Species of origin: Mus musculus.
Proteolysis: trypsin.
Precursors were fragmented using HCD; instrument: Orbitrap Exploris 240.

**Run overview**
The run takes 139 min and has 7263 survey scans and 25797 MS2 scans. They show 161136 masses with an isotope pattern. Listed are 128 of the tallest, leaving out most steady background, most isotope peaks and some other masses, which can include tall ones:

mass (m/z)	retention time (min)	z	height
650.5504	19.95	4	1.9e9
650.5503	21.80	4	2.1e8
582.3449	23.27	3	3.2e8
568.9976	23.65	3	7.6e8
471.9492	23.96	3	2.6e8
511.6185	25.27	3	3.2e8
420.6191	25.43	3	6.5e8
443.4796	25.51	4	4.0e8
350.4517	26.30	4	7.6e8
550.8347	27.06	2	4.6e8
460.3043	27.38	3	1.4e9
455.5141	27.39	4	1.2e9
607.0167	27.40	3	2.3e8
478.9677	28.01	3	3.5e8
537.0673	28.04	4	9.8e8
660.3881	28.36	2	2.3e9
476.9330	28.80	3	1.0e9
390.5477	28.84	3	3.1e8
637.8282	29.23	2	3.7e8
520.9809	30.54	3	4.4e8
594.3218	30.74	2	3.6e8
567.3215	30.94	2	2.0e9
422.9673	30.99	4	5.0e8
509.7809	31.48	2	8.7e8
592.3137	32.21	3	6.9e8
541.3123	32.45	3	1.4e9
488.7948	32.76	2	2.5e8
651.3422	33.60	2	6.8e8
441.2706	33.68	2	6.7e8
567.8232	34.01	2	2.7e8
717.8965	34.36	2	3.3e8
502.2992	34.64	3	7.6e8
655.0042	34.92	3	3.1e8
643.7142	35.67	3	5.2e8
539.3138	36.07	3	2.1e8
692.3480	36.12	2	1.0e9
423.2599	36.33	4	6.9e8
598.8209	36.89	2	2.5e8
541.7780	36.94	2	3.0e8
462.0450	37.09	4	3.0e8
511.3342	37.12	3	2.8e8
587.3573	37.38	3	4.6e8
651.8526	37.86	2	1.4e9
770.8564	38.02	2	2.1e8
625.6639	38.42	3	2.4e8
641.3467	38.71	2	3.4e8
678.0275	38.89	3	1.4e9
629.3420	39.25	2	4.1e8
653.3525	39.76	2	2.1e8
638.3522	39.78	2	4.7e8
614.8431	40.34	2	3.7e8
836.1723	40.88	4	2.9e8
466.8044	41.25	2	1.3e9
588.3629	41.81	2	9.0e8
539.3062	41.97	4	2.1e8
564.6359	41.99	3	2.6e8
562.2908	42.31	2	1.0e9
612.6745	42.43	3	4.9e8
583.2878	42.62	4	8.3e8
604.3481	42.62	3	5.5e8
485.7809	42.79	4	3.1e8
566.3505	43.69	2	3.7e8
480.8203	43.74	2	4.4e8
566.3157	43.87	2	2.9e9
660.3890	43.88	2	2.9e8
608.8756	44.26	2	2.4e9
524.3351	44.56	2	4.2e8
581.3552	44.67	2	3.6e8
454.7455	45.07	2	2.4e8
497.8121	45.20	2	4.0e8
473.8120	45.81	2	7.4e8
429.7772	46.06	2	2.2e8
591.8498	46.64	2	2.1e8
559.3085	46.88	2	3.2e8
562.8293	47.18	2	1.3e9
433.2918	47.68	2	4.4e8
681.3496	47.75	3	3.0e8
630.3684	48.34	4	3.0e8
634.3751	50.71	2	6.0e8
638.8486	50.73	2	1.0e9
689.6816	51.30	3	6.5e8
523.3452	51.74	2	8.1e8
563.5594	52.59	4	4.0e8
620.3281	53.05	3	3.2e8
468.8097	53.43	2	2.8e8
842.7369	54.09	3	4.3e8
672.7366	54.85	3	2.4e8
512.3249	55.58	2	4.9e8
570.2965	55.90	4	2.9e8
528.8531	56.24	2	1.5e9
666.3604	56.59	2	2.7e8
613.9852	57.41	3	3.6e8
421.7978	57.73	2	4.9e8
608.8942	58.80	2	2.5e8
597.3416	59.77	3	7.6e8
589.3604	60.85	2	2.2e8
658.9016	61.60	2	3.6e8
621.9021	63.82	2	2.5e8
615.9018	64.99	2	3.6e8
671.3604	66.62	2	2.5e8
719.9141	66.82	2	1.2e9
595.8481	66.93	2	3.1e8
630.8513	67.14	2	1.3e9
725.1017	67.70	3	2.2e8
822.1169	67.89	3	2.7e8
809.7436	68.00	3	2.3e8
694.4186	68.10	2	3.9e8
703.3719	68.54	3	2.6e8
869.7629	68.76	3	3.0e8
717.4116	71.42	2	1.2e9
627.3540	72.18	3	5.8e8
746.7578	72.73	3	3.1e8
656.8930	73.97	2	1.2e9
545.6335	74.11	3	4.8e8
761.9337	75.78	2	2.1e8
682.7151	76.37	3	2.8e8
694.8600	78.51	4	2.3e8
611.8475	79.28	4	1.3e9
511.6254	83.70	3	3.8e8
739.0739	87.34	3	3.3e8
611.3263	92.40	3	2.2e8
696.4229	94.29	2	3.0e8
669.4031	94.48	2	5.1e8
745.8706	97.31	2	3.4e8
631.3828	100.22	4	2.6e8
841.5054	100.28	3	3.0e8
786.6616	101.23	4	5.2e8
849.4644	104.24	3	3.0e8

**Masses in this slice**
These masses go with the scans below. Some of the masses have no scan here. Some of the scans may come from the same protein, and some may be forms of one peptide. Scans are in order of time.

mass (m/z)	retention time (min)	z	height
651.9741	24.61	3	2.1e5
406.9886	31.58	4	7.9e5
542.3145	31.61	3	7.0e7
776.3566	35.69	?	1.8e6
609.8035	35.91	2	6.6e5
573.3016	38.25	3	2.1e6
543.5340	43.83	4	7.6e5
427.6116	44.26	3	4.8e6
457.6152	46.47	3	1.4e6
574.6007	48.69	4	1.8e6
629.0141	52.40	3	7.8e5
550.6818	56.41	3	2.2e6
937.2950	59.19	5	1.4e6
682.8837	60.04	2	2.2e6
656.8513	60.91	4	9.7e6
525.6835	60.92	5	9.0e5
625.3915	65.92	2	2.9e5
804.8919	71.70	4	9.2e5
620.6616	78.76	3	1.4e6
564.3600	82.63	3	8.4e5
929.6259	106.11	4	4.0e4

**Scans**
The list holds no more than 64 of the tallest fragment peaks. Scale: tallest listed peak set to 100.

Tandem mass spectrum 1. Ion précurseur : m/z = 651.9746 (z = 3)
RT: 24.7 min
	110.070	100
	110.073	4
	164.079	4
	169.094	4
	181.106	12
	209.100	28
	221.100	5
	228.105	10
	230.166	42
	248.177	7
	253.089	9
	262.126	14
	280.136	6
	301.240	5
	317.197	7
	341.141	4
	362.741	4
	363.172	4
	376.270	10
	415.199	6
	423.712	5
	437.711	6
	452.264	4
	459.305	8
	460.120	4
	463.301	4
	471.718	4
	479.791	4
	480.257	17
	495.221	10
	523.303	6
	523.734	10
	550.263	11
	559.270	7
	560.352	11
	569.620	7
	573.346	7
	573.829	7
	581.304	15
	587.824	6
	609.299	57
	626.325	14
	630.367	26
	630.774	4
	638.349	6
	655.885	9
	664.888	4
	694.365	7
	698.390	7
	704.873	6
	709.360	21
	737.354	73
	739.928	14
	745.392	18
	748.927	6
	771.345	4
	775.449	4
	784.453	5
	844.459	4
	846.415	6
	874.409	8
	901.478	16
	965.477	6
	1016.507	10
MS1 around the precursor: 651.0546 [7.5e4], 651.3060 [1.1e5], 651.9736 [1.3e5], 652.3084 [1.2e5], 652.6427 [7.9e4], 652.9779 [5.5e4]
What each peak is:
110.070  immonium H
230.166  tag ion
253.089  internal HN[+0.9840]
317.197  b1
376.270  y1
437.711  b5^2
452.264  a2
459.305  y2-CH4SO
480.257  b2
495.221  b6^2
523.303  y2
523.734  b7^2
573.346  y3-CH4SO
581.304  a3
609.299  b3
630.367  y4-CH4SO
630.774  b9^2
694.365  y4
709.360  a4
737.354  b4
745.392  y5-CH4SO
844.459  y6-CH4SO
846.415  a5
874.409  b5
901.478  y7-CH4SO
965.477  y7
1016.507  y8-CH4SO
Candidate sequences:
  [+229.1629]-SYEQHN[+0.9840]GVDGNM[+15.9949]K[+229.1629] (prob. 90%)
From: Metastasis-associated protein MTA1 (Mta1, Q8K4B0)

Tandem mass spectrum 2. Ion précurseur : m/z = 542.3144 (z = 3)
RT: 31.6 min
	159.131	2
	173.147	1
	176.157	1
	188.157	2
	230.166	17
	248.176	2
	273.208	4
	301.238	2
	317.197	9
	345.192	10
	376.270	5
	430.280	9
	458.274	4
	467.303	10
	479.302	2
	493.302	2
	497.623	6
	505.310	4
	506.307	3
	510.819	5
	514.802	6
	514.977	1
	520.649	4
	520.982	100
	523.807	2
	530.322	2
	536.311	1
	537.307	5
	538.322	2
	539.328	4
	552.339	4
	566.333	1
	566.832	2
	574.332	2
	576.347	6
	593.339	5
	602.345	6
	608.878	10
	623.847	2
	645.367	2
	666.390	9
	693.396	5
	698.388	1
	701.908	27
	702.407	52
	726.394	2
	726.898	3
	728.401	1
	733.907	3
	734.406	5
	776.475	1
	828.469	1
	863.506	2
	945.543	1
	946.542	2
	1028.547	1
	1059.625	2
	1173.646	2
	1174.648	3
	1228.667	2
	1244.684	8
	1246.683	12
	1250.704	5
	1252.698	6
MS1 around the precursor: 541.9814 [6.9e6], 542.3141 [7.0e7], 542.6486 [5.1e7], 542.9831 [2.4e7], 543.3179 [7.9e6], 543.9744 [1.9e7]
What each peak is:
230.166  tag ion
317.197  a1
345.192  b1
376.270  y1
430.280  a2
458.274  b2
467.303  y4^2
505.310  y2
510.819  y5^2
520.982  precursor-CH4SO^3
536.311  precursor-H2O^3
576.347  y3
Candidate sequences:
  [+229.1629]-DLM[+15.9949]SK[+229.1629]AEK[+229.1629] (prob. 99%)
From: Phosphoglycerate kinase 1 (Pgk1, P09411)

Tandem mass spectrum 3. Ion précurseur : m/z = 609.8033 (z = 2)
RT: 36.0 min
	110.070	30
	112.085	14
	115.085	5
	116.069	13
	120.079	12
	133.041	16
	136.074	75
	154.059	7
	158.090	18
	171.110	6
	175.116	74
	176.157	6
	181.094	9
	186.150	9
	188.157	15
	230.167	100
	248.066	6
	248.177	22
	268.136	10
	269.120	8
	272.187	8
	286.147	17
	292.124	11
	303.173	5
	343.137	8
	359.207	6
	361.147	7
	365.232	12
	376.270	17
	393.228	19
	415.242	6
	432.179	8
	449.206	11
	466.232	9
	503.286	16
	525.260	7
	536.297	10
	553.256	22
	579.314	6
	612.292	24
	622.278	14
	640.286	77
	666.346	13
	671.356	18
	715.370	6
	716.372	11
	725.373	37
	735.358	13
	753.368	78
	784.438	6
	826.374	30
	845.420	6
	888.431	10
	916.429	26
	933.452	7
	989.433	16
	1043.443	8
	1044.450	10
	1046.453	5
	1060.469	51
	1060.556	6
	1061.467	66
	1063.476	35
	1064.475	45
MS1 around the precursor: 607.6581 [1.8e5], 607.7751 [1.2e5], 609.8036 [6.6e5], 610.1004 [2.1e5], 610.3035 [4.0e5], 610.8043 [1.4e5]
What each peak is:
112.085  immonium R-NH3
133.041  immonium C(cam)
136.074  immonium Y
158.090  y1-NH3
175.116  y1
230.167  tag ion
248.066  internal C[+57.0215]S
286.147  y2-NH3
292.124  internal YQ
303.173  y2
343.137  internal C[+57.0215]SL-H2O
361.147  internal C[+57.0215]SL
365.232  a1
393.228  b1
449.206  y3-NH3
466.232  y3
525.260  a2
553.256  b2
579.314  y4
612.292  a3
622.278  b3-H2O
640.286  b3
666.346  y5
725.373  a4
735.358  b4-H2O
753.368  b4
826.374  y6
888.431  a5
916.429  b5
Candidate sequences:
  [+229.1629]-YC[+57.0215]SLYQR (prob. 99%)
From: Cullin-9 (Cul9, Q80TT8)

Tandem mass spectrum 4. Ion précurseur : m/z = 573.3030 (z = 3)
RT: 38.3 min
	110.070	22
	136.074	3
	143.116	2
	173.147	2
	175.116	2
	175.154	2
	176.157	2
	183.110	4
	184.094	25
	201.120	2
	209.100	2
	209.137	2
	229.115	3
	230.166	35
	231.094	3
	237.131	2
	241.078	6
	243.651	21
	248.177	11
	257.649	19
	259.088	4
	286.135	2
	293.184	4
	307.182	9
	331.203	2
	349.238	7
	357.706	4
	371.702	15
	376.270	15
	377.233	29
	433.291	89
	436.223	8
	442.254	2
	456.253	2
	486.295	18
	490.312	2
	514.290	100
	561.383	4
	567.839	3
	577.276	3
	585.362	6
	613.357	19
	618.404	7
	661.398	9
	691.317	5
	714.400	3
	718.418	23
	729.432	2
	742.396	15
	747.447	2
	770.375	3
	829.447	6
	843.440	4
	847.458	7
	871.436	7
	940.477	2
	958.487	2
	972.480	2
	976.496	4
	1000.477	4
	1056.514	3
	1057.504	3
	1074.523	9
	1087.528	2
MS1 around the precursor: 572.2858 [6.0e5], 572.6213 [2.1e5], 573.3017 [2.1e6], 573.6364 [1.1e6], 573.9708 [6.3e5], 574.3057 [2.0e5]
What each peak is:
110.070  immonium H
201.120  internal VE-CO
209.137  internal HV-CO
229.115  internal VE
230.166  tag ion
231.094  internal EE-CO
237.131  internal HV
241.078  internal EE-H2O
257.649  b2^2
259.088  internal EE
286.135  internal GK[+100.0160]
307.182  b3^2
331.203  y3^2
349.238  a1
371.702  b4^2
376.270  y1
377.233  b1
433.291  y2
436.223  b5^2
486.295  a2
514.290  b2
585.362  a3
613.357  b3
661.398  y3
714.400  a4
718.418  y4
742.396  b4
829.447  y5-H2O
843.440  a5
847.458  y5
871.436  b5
958.487  y6-H2O
972.480  a6
976.496  y6
1000.477  b6
1057.504  b7
1087.528  y7-H2O
Candidate sequences:
  [+229.1629]-FHVEEEGK[+100.0160]GK[+229.1629] (prob. 90%)
From: Phosphoglycerate kinase 1 (Pgk1, P09411) (or a close relative)

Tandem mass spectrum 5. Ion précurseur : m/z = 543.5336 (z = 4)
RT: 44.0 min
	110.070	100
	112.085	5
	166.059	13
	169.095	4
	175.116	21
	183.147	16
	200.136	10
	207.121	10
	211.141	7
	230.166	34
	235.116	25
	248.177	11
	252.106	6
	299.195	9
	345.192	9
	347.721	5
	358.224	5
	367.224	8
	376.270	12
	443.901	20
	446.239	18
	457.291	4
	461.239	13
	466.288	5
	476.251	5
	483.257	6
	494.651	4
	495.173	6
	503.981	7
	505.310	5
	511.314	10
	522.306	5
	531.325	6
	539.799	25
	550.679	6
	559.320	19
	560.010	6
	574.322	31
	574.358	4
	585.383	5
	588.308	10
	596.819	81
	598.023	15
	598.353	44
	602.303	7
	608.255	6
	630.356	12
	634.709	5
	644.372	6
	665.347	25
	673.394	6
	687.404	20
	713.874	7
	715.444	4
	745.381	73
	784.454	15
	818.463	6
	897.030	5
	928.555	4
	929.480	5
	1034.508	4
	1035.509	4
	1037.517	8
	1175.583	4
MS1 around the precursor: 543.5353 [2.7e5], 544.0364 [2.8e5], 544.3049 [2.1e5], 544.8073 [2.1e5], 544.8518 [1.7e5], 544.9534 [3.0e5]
What each peak is:
110.070  immonium H
112.085  immonium R-NH3
175.116  y1
207.121  internal PH-CO
230.166  tag ion
235.116  internal PH
252.106  internal HN
345.192  b1
443.901  y8^3
446.239  b2
476.251  y9^3
483.257  y5^2
495.173  y3
531.325  a3
539.799  y6^2
559.320  b3
585.383  internal NLK[+229.1629]
588.308  y7-NH3^2
596.819  y7^2
608.255  y4
630.356  b4
665.347  y8^2
713.874  y9^2
745.381  b5
Candidate sequences:
  [+229.1629]-DTIADPHNLK[+229.1629]IC[+57.0215]C[+57.0215]R (prob. 99%)
From: Oxaloacetate tautomerase Fahd2a, mitochondrial (Fahd2a, Q3TC72)

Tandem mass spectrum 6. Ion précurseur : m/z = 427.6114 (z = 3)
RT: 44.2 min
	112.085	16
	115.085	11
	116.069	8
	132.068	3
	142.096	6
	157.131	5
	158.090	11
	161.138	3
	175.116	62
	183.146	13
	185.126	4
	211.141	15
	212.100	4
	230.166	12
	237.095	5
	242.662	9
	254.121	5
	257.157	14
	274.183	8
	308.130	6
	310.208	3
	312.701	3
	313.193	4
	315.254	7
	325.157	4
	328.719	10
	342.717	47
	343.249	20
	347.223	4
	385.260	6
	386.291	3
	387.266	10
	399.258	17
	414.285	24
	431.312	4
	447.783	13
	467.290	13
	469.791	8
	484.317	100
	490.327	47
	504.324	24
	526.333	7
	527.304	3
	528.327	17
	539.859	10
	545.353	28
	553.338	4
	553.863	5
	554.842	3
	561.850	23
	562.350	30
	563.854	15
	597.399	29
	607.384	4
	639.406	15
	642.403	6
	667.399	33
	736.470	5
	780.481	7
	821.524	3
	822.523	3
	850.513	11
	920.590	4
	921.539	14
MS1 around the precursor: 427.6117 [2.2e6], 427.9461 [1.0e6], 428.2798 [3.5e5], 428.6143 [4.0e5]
What each peak is:
112.085  immonium R-NH3
158.090  y1-NH3
175.116  y1
183.146  internal IP-CO
211.141  internal IP
230.166  tag ion
242.662  y4^2
257.157  y2-NH3
274.183  y2
310.208  internal PIV
315.254  a1
342.717  b4^2
343.249  b1
386.291  a2
387.266  y3
399.258  b5^2
414.285  b2
447.783  b6^2
467.290  y4-NH3
469.791  y8^2
484.317  y4
504.324  b7^2
528.327  b3
553.863  b8^2
597.399  y5
667.399  b4-NH3
736.470  y6-NH3
780.481  b5-NH3
850.513  y7-NH3
Candidate sequences:
  [+229.1629]-LANRIPIVR (prob. 99%)
From: Sodium-driven chloride bicarbonate exchanger (Slc4a10, Q5DTL9)

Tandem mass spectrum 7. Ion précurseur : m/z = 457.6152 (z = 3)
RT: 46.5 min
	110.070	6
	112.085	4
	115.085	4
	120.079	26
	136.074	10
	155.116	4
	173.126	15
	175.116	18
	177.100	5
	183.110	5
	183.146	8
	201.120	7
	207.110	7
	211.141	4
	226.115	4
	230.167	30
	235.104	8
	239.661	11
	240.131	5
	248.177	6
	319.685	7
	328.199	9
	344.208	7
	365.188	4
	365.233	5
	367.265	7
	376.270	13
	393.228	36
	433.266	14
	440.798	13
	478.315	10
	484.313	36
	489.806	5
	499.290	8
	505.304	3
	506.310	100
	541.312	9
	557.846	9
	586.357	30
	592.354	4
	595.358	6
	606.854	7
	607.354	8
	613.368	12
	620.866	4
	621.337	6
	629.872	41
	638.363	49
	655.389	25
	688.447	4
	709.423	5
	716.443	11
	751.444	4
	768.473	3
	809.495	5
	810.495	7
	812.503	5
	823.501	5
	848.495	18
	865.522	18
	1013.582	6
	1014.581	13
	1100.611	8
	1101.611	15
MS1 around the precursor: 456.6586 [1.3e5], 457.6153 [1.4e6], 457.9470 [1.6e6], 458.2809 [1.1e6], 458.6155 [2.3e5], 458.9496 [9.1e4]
What each peak is:
112.085  immonium R-NH3
136.074  immonium Y
175.116  y1
183.146  internal IP-CO
211.141  internal IP
226.115  internal PQ
230.167  tag ion
319.685  y5-NH3^2
328.199  y5^2
365.233  a1
393.228  b1
433.266  y7^2
478.315  a2
489.806  y8^2
506.310  b2
541.312  y4-NH3
638.363  y5-NH3
655.389  y5
688.447  a4
716.443  b4
751.444  y6-NH3
768.473  y6
848.495  y7-NH3
865.522  y7
Candidate sequences:
  [+229.1629]-YIPLPQRVR (prob. 99%)
From: Ataxin-2-like protein (Atxn2l, Q7TQH0)

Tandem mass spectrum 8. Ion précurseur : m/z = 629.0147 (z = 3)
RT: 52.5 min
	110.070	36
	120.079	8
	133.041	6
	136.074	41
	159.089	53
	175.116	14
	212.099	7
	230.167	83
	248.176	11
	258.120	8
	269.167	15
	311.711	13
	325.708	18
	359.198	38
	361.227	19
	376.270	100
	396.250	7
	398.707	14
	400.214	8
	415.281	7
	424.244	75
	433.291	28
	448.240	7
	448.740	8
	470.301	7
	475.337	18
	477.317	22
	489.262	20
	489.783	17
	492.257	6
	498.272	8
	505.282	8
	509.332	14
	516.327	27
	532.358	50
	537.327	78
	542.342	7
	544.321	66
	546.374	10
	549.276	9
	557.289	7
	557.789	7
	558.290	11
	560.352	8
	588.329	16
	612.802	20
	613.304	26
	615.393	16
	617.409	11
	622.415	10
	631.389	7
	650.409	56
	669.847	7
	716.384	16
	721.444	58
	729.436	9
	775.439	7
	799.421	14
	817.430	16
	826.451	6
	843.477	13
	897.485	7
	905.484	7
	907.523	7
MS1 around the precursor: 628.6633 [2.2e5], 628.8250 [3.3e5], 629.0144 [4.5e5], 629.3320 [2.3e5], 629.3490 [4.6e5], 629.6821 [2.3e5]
What each peak is:
110.070  immonium H
159.089  immonium W
230.167  tag ion
258.120  internal AW
269.167  b3^2
325.708  b4^2
361.227  b5^2
376.270  y1
396.250  a2
424.244  b2
475.337  y2
489.783  b7^2
509.332  a3
532.358  y3
537.327  b3
615.393  y4-CH4SO
622.415  a4
650.409  b4
721.444  b5
729.436  y5-CH4SO
843.477  y6-CH4SO
907.523  b6
Candidate sequences:
  [+229.1629]-GHLIAWANNM[+15.9949]GVK[+229.1629] (prob. 99%)
From: Vacuolar protein sorting-associated protein 41 homolog (Vps41, Q5KU39)

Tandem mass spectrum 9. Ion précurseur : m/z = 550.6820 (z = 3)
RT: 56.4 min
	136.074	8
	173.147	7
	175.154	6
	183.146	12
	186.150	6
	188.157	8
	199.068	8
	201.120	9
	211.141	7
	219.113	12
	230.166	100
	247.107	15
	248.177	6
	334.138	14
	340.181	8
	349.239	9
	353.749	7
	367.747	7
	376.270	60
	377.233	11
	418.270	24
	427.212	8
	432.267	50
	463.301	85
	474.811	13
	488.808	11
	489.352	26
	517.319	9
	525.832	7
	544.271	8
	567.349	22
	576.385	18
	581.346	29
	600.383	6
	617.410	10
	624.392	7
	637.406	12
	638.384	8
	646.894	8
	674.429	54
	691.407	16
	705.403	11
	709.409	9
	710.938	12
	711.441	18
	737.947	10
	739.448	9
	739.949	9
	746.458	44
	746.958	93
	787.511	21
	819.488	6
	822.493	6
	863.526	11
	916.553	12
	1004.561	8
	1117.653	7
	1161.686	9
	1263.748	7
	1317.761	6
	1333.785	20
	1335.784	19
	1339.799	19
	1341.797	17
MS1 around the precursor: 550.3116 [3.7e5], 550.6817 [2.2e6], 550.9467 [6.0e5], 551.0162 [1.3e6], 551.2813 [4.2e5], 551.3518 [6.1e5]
What each peak is:
230.166  tag ion
349.239  a1
367.747  b2^2
376.270  y1
377.233  b1
432.267  b3^2
488.808  b4^2
489.352  y2
517.319  b5^2
581.346  b6^2
600.383  y3-NH3
617.410  y3
637.406  y7^2
674.429  y4
787.511  y5
863.526  b3
916.553  y6
1161.686  b6
Candidate sequences:
  [+229.1629]-FK[+229.1629]EIGQLK[+229.1629] (prob. 99%)
From: Vacuolar protein sorting-associated protein 41 homolog (Vps41, Q5KU39)

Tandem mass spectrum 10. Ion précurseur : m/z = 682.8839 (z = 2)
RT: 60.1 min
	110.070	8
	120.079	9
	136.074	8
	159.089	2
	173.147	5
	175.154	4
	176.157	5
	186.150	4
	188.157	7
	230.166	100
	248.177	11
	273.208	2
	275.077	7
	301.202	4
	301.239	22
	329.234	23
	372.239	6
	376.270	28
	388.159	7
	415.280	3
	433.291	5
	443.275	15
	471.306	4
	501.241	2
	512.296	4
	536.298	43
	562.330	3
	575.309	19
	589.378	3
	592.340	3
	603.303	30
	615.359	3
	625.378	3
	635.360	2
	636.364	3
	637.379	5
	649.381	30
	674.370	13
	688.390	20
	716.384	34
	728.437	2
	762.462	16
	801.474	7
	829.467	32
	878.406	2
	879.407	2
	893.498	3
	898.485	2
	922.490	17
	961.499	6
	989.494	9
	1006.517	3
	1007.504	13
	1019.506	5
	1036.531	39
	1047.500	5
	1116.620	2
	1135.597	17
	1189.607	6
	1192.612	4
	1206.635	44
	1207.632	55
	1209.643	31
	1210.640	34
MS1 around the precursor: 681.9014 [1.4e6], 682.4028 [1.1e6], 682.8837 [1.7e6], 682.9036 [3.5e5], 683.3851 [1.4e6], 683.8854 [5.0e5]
What each peak is:
230.166  tag ion
275.077  internal NC[+57.0215]
301.239  a1
329.234  b1
376.270  y1
388.159  internal NC[+57.0215]L
415.280  a2
443.275  b2
501.241  internal NC[+57.0215]LL
536.298  y2
575.309  a3
603.303  b3
649.381  y3
674.370  precursor-NH3^2
688.390  a4
716.384  b4
762.462  y4
801.474  a5
829.467  b5
922.490  y5
961.499  a6
989.494  b6
1019.506  y6-NH3
1036.531  y6
Candidate sequences:
  [+229.1629]-VNC[+57.0215]LLC[+57.0215]K[+229.1629] (prob. 99%)
From: RanBP-type and C3HC4-type zinc finger-containing protein 1 (Rbck1, Q9WUB0)

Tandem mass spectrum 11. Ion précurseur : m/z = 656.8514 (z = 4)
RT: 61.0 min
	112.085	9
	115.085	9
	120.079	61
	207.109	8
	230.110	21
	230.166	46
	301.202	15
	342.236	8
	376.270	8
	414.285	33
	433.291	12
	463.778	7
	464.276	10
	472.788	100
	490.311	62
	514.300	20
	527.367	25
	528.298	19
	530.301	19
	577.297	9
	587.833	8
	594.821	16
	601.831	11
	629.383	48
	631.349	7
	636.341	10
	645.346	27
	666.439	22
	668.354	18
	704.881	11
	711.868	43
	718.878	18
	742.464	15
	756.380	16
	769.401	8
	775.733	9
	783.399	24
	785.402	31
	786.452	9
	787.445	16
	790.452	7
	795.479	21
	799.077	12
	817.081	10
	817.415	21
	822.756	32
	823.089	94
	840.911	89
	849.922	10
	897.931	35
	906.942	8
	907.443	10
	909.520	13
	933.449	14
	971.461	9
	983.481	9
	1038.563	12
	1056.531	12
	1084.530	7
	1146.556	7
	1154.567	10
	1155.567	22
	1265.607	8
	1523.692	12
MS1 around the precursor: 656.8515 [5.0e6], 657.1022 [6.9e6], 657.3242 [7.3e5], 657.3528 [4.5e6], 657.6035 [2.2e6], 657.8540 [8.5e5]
What each peak is:
112.085  immonium R-NH3
120.079  immonium F
230.166  tag ion
301.202  b1
342.236  b4^2
376.270  y1
414.285  b2
433.291  y2
463.778  b6^2
464.276  y7-NH3^2
472.788  y7^2
490.311  y3
527.367  b3
528.298  b7^2
530.301  y8^2
594.821  y9^2
601.831  b8^2
629.383  y4-NH3
636.341  b9-H2O^2
645.346  b9^2
666.439  b4-NH3
668.354  y10^2
711.868  y11^2
718.878  b10^2
742.464  y5-NH3
783.399  b11^2
785.402  y12^2
795.479  b5-NH3
840.911  b12^2
849.922  y13^2
897.931  b13^2
906.942  y14^2
907.443  y14^2 iso1
909.520  b6-NH3
933.449  b14^2
971.461  y15^2
1038.563  b7-NH3
Candidate sequences:
  [+229.1629]-AIIRENEFSFEDNAIRGGK[+229.1629] (prob. 99%)
From: Chromodomain-helicase-DNA-binding protein 4 (Chd4, Q6PDQ2)

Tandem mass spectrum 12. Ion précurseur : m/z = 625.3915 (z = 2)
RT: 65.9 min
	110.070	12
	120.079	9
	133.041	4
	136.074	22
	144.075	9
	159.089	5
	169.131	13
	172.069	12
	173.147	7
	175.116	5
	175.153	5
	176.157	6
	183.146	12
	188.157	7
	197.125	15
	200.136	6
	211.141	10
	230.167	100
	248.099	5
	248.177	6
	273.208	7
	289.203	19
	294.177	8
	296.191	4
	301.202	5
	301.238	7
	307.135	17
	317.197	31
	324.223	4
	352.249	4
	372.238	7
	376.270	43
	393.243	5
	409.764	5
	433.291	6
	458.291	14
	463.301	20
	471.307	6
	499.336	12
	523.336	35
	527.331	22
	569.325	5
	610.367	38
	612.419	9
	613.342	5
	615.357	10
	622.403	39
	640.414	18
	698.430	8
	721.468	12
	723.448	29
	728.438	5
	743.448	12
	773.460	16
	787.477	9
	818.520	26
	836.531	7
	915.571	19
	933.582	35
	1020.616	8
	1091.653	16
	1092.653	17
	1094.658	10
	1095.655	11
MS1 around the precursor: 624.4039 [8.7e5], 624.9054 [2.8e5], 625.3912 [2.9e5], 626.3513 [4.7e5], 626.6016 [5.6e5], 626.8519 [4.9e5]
What each peak is:
120.079  immonium F
183.146  internal PI-CO
211.141  internal PI
230.167  tag ion
289.203  a1
317.197  b1
324.223  internal PII
376.270  y1
409.764  y5-H2O^2
458.291  y6-H2O^2
463.301  y2
499.336  a3
527.331  b3
610.367  y3
612.419  a4
622.403  b4-H2O
640.414  b4
723.448  y4
787.477  b5
818.520  y5-H2O
836.531  y5
915.571  y6-H2O
933.582  y6
Candidate sequences:
  [+229.1629]-SPIIFSK[+229.1629] (prob. 99%)
From: Oxaloacetate tautomerase Fahd2a, mitochondrial (Fahd2a, Q3TC72)

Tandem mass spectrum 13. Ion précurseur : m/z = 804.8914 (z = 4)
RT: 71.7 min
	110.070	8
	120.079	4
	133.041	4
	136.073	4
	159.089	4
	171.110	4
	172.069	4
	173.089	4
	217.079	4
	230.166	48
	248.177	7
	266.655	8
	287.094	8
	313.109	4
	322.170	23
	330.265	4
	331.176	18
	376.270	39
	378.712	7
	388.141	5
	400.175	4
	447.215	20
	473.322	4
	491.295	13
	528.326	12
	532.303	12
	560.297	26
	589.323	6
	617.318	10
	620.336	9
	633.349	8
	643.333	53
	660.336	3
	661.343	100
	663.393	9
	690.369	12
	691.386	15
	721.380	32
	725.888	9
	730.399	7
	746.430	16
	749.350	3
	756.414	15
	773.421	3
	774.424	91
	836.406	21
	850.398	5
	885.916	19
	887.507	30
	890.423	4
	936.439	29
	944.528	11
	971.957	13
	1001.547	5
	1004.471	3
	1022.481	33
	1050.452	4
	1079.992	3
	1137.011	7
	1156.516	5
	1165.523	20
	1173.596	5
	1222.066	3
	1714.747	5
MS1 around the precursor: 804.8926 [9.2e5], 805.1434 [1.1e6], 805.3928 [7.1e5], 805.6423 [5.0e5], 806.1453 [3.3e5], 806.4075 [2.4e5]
What each peak is:
133.041  immonium C(cam)
159.089  immonium W
171.110  internal IG
172.069  internal GGG
173.089  internal TA
217.079  internal DT
230.166  tag ion
287.094  internal GGGD
376.270  y1
447.215  b2
491.295  y2
532.303  a3
560.297  b3
589.323  internal C[+57.0215]AK[+229.1629]
620.336  y3
633.349  a4
643.333  b4-H2O
661.343  b4
690.369  y7^2
721.380  y4
725.888  y8^2
730.399  internal AK[+229.1629]WN[+0.9840]
746.430  a5
749.350  internal C[+57.0215]C[+57.0215]AK[+229.1629]
756.414  b5-H2O
774.424  b5
836.406  y5
885.916  y10^2
887.507  b6
936.439  y11^2
944.528  b7
971.957  y12^2
1001.547  b8
1004.471  y6-H2O
1022.481  y6
1079.992  y14^2
1137.011  y16^2
1156.516  y17-H2O^2
1165.523  y17^2
1173.596  b10
1222.066  y18^2
Candidate sequences:
  [+229.1629]-GC[+57.0215]ITIIGGGDTATC[+57.0215]C[+57.0215]AK[+229.1629]WN[+0.9840]TEDK[+229.1629] (prob. 99%)
From: Phosphoglycerate kinase 1 (Pgk1, P09411)

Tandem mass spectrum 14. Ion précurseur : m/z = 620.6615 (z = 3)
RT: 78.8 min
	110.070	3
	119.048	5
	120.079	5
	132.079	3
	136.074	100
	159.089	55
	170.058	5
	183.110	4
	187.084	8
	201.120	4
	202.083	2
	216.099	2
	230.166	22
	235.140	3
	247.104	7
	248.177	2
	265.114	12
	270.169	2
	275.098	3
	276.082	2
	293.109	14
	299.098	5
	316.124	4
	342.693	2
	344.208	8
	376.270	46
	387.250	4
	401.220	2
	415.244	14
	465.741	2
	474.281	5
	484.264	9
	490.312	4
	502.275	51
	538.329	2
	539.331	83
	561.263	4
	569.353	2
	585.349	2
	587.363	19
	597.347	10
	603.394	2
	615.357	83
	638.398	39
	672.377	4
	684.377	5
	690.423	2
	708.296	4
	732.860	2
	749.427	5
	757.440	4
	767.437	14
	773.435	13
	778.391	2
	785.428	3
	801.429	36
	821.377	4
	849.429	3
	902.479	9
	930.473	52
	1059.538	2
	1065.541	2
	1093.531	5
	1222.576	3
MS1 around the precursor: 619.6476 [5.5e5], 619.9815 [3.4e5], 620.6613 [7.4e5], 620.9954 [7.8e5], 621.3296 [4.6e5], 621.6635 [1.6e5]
What each peak is:
136.074  immonium Y
159.089  immonium W
183.110  internal SL-H2O
201.120  internal SL
230.166  tag ion
265.114  internal EY-CO
270.169  y2^2
275.098  internal EY-H2O
293.109  internal EY
316.124  internal WE
344.208  b1
376.270  y1
387.250  a2
415.244  b2
474.281  a3
484.264  b3-H2O
502.275  b3
539.331  y2
587.363  a4
597.347  b4-H2O
615.357  b4
638.398  y3
749.427  y4-H2O
767.437  y4
773.435  a5
801.429  b5
902.479  a6
930.473  b6
1059.538  y6
1065.541  a7
1093.531  b7
1222.576  b8
Candidate sequences:
  [+229.1629]-NASLWEYEVYK[+229.1629] (prob. 99%)
From: Vacuolar protein sorting-associated protein 41 homolog (Vps41, Q5KU39)
Looks chimeric with: [+229.1629]-ESDM[+15.9949]IMAFSINK[+229.1629]/3 at m/z 620.65, with y2 490.312, b3 561.263, y3 603.394, y4 690.423, b4 708.296, b5 821.377

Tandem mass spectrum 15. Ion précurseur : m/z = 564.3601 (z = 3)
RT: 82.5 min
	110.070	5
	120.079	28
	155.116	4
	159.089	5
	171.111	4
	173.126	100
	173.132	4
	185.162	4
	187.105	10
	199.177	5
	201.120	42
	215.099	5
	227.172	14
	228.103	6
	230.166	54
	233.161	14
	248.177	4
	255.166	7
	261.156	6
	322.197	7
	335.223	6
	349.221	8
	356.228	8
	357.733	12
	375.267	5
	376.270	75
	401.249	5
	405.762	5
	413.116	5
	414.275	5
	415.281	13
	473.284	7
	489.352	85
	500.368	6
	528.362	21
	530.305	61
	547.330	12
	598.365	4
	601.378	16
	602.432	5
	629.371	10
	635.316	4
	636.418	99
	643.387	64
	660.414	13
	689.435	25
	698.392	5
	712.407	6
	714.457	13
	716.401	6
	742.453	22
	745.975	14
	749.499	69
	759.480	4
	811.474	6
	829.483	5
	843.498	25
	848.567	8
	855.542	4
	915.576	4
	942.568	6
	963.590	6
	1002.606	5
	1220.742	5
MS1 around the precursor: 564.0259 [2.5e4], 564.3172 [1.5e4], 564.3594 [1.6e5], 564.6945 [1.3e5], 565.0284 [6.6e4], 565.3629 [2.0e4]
What each peak is:
120.079  immonium F
171.111  internal LG
173.126  a2
187.105  internal DV-CO
199.177  internal LL-CO
201.120  b2
215.099  internal DV
227.172  internal LL
230.166  tag ion
233.161  internal LF-CO
261.156  internal LF
356.228  b5-NH3^2
376.270  y1
415.281  internal GK[+229.1629]
473.284  internal K[+229.1629]D
489.352  y2
528.362  internal LGK[+229.1629]
530.305  internal GK[+229.1629]D
629.371  internal GK[+229.1629]DV
636.418  y3
643.387  internal LGK[+229.1629]D
689.435  y8^2
745.975  y9^2
749.499  y4
843.498  b6
848.567  y5
942.568  b7
963.590  y6
Candidate sequences:
  SLLGK[+229.1629]DVLFLK[+229.1629] (prob. 99%)
From: Phosphoglycerate kinase 1 (Pgk1, P09411)

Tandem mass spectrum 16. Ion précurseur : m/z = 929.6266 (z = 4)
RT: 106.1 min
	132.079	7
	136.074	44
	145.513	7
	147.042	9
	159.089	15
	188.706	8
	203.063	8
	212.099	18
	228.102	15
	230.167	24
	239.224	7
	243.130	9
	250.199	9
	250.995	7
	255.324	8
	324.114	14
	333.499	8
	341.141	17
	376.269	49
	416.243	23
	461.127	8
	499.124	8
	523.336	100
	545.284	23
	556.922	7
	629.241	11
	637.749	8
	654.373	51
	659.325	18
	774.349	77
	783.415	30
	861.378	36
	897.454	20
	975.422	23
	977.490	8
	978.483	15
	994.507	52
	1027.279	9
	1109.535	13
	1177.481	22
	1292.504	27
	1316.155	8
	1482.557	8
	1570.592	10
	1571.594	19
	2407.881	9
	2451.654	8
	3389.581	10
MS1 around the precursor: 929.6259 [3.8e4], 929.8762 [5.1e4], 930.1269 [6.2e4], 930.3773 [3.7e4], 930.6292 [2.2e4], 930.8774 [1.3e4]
What each peak is:
136.074  immonium Y
159.089  immonium W
203.063  internal DS
212.099  internal PN
230.167  tag ion
243.130  internal LE
341.141  internal PNE
376.269  y1
416.243  b1
523.336  y2
545.284  b2
654.373  y3
659.325  b4
774.349  b5
783.415  y4
861.378  b6
897.454  y5
975.422  b7
977.490  y6-NH3
994.507  y6
1109.535  y7
1177.481  b9
1292.504  b10
1570.592  b12
Candidate sequences:
  [+229.1629]-WEGGDSNSDDYDLESDM[+15.9949]SN[+0.9840]GWDPNEMFK[+229.1629] (prob. 90%)
From: Ataxin-2-like protein (Atxn2l, Q7TQH0)

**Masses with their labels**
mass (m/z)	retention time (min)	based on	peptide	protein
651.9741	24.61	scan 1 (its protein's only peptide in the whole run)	[+229.1629]-SYEQHN[+0.9840]GVDGNM[+15.9949]K[+229.1629]	Mta1 (rests on one peptide)
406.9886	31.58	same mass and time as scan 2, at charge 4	[+229.1629]-DLM[+15.9949]SK[+229.1629]AEK[+229.1629]	Pgk1
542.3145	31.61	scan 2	[+229.1629]-DLM[+15.9949]SK[+229.1629]AEK[+229.1629]	Pgk1
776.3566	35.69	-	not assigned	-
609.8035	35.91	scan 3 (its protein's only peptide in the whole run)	[+229.1629]-YC[+57.0215]SLYQR	Cul9 (rests on one peptide)
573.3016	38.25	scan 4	[+229.1629]-FHVEEEGK[+100.0160]GK[+229.1629]	Pgk1 (or a close relative)
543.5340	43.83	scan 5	[+229.1629]-DTIADPHNLK[+229.1629]IC[+57.0215]C[+57.0215]R	Fahd2a
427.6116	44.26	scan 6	[+229.1629]-LANRIPIVR	Slc4a10
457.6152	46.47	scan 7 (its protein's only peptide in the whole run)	[+229.1629]-YIPLPQRVR	Atxn2l (rests on one peptide)
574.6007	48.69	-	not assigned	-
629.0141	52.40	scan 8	[+229.1629]-GHLIAWANNM[+15.9949]GVK[+229.1629]	Vps41
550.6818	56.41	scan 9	[+229.1629]-FK[+229.1629]EIGQLK[+229.1629]	Vps41
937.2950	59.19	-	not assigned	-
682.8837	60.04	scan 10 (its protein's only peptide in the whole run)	[+229.1629]-VNC[+57.0215]LLC[+57.0215]K[+229.1629]	Rbck1 (rests on one peptide)
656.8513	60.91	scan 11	[+229.1629]-AIIRENEFSFEDNAIRGGK[+229.1629]	Chd4
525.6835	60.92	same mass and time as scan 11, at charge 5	[+229.1629]-AIIRENEFSFEDNAIRGGK[+229.1629]	Chd4
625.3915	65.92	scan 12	[+229.1629]-SPIIFSK[+229.1629]	Fahd2a
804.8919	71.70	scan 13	[+229.1629]-GC[+57.0215]ITIIGGGDTATC[+57.0215]C[+57.0215]AK[+229.1629]WN[+0.9840]TEDK[+229.1629]	Pgk1
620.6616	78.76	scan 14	[+229.1629]-NASLWEYEVYK[+229.1629]	Vps41
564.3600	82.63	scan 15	SLLGK[+229.1629]DVLFLK[+229.1629]	Pgk1
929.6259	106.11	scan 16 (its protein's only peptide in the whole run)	[+229.1629]-WEGGDSNSDDYDLESDM[+15.9949]SN[+0.9840]GWDPNEMFK[+229.1629]	Atxn2l (rests on one peptide)

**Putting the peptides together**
- Scans 2, 4, 13 and 15: 4 peptides of Phosphoglycerate kinase 1 (Pgk1, P09411). These scans cover residues 87-97, 124-133, 268-275 and 366-388 of its 417 residues. 1 of the peptides could also come from a close relative.
- Scans 5 and 12: 2 peptides of Oxaloacetate tautomerase Fahd2a, mitochondrial (Fahd2a, Q3TC72). These scans cover residues 129-135 and 224-237 of its 313 residues.
- Scans 7 and 16: 2 peptides of Ataxin-2-like protein (Atxn2l, Q7TQH0). These scans cover residues 229-256 and 347-355 of its 1049 residues.
- Scans 8, 9 and 14: 3 peptides of Vacuolar protein sorting-associated protein 41 homolog (Vps41, Q5KU39). These scans cover residues 180-192 and 424-442 of its 853 residues.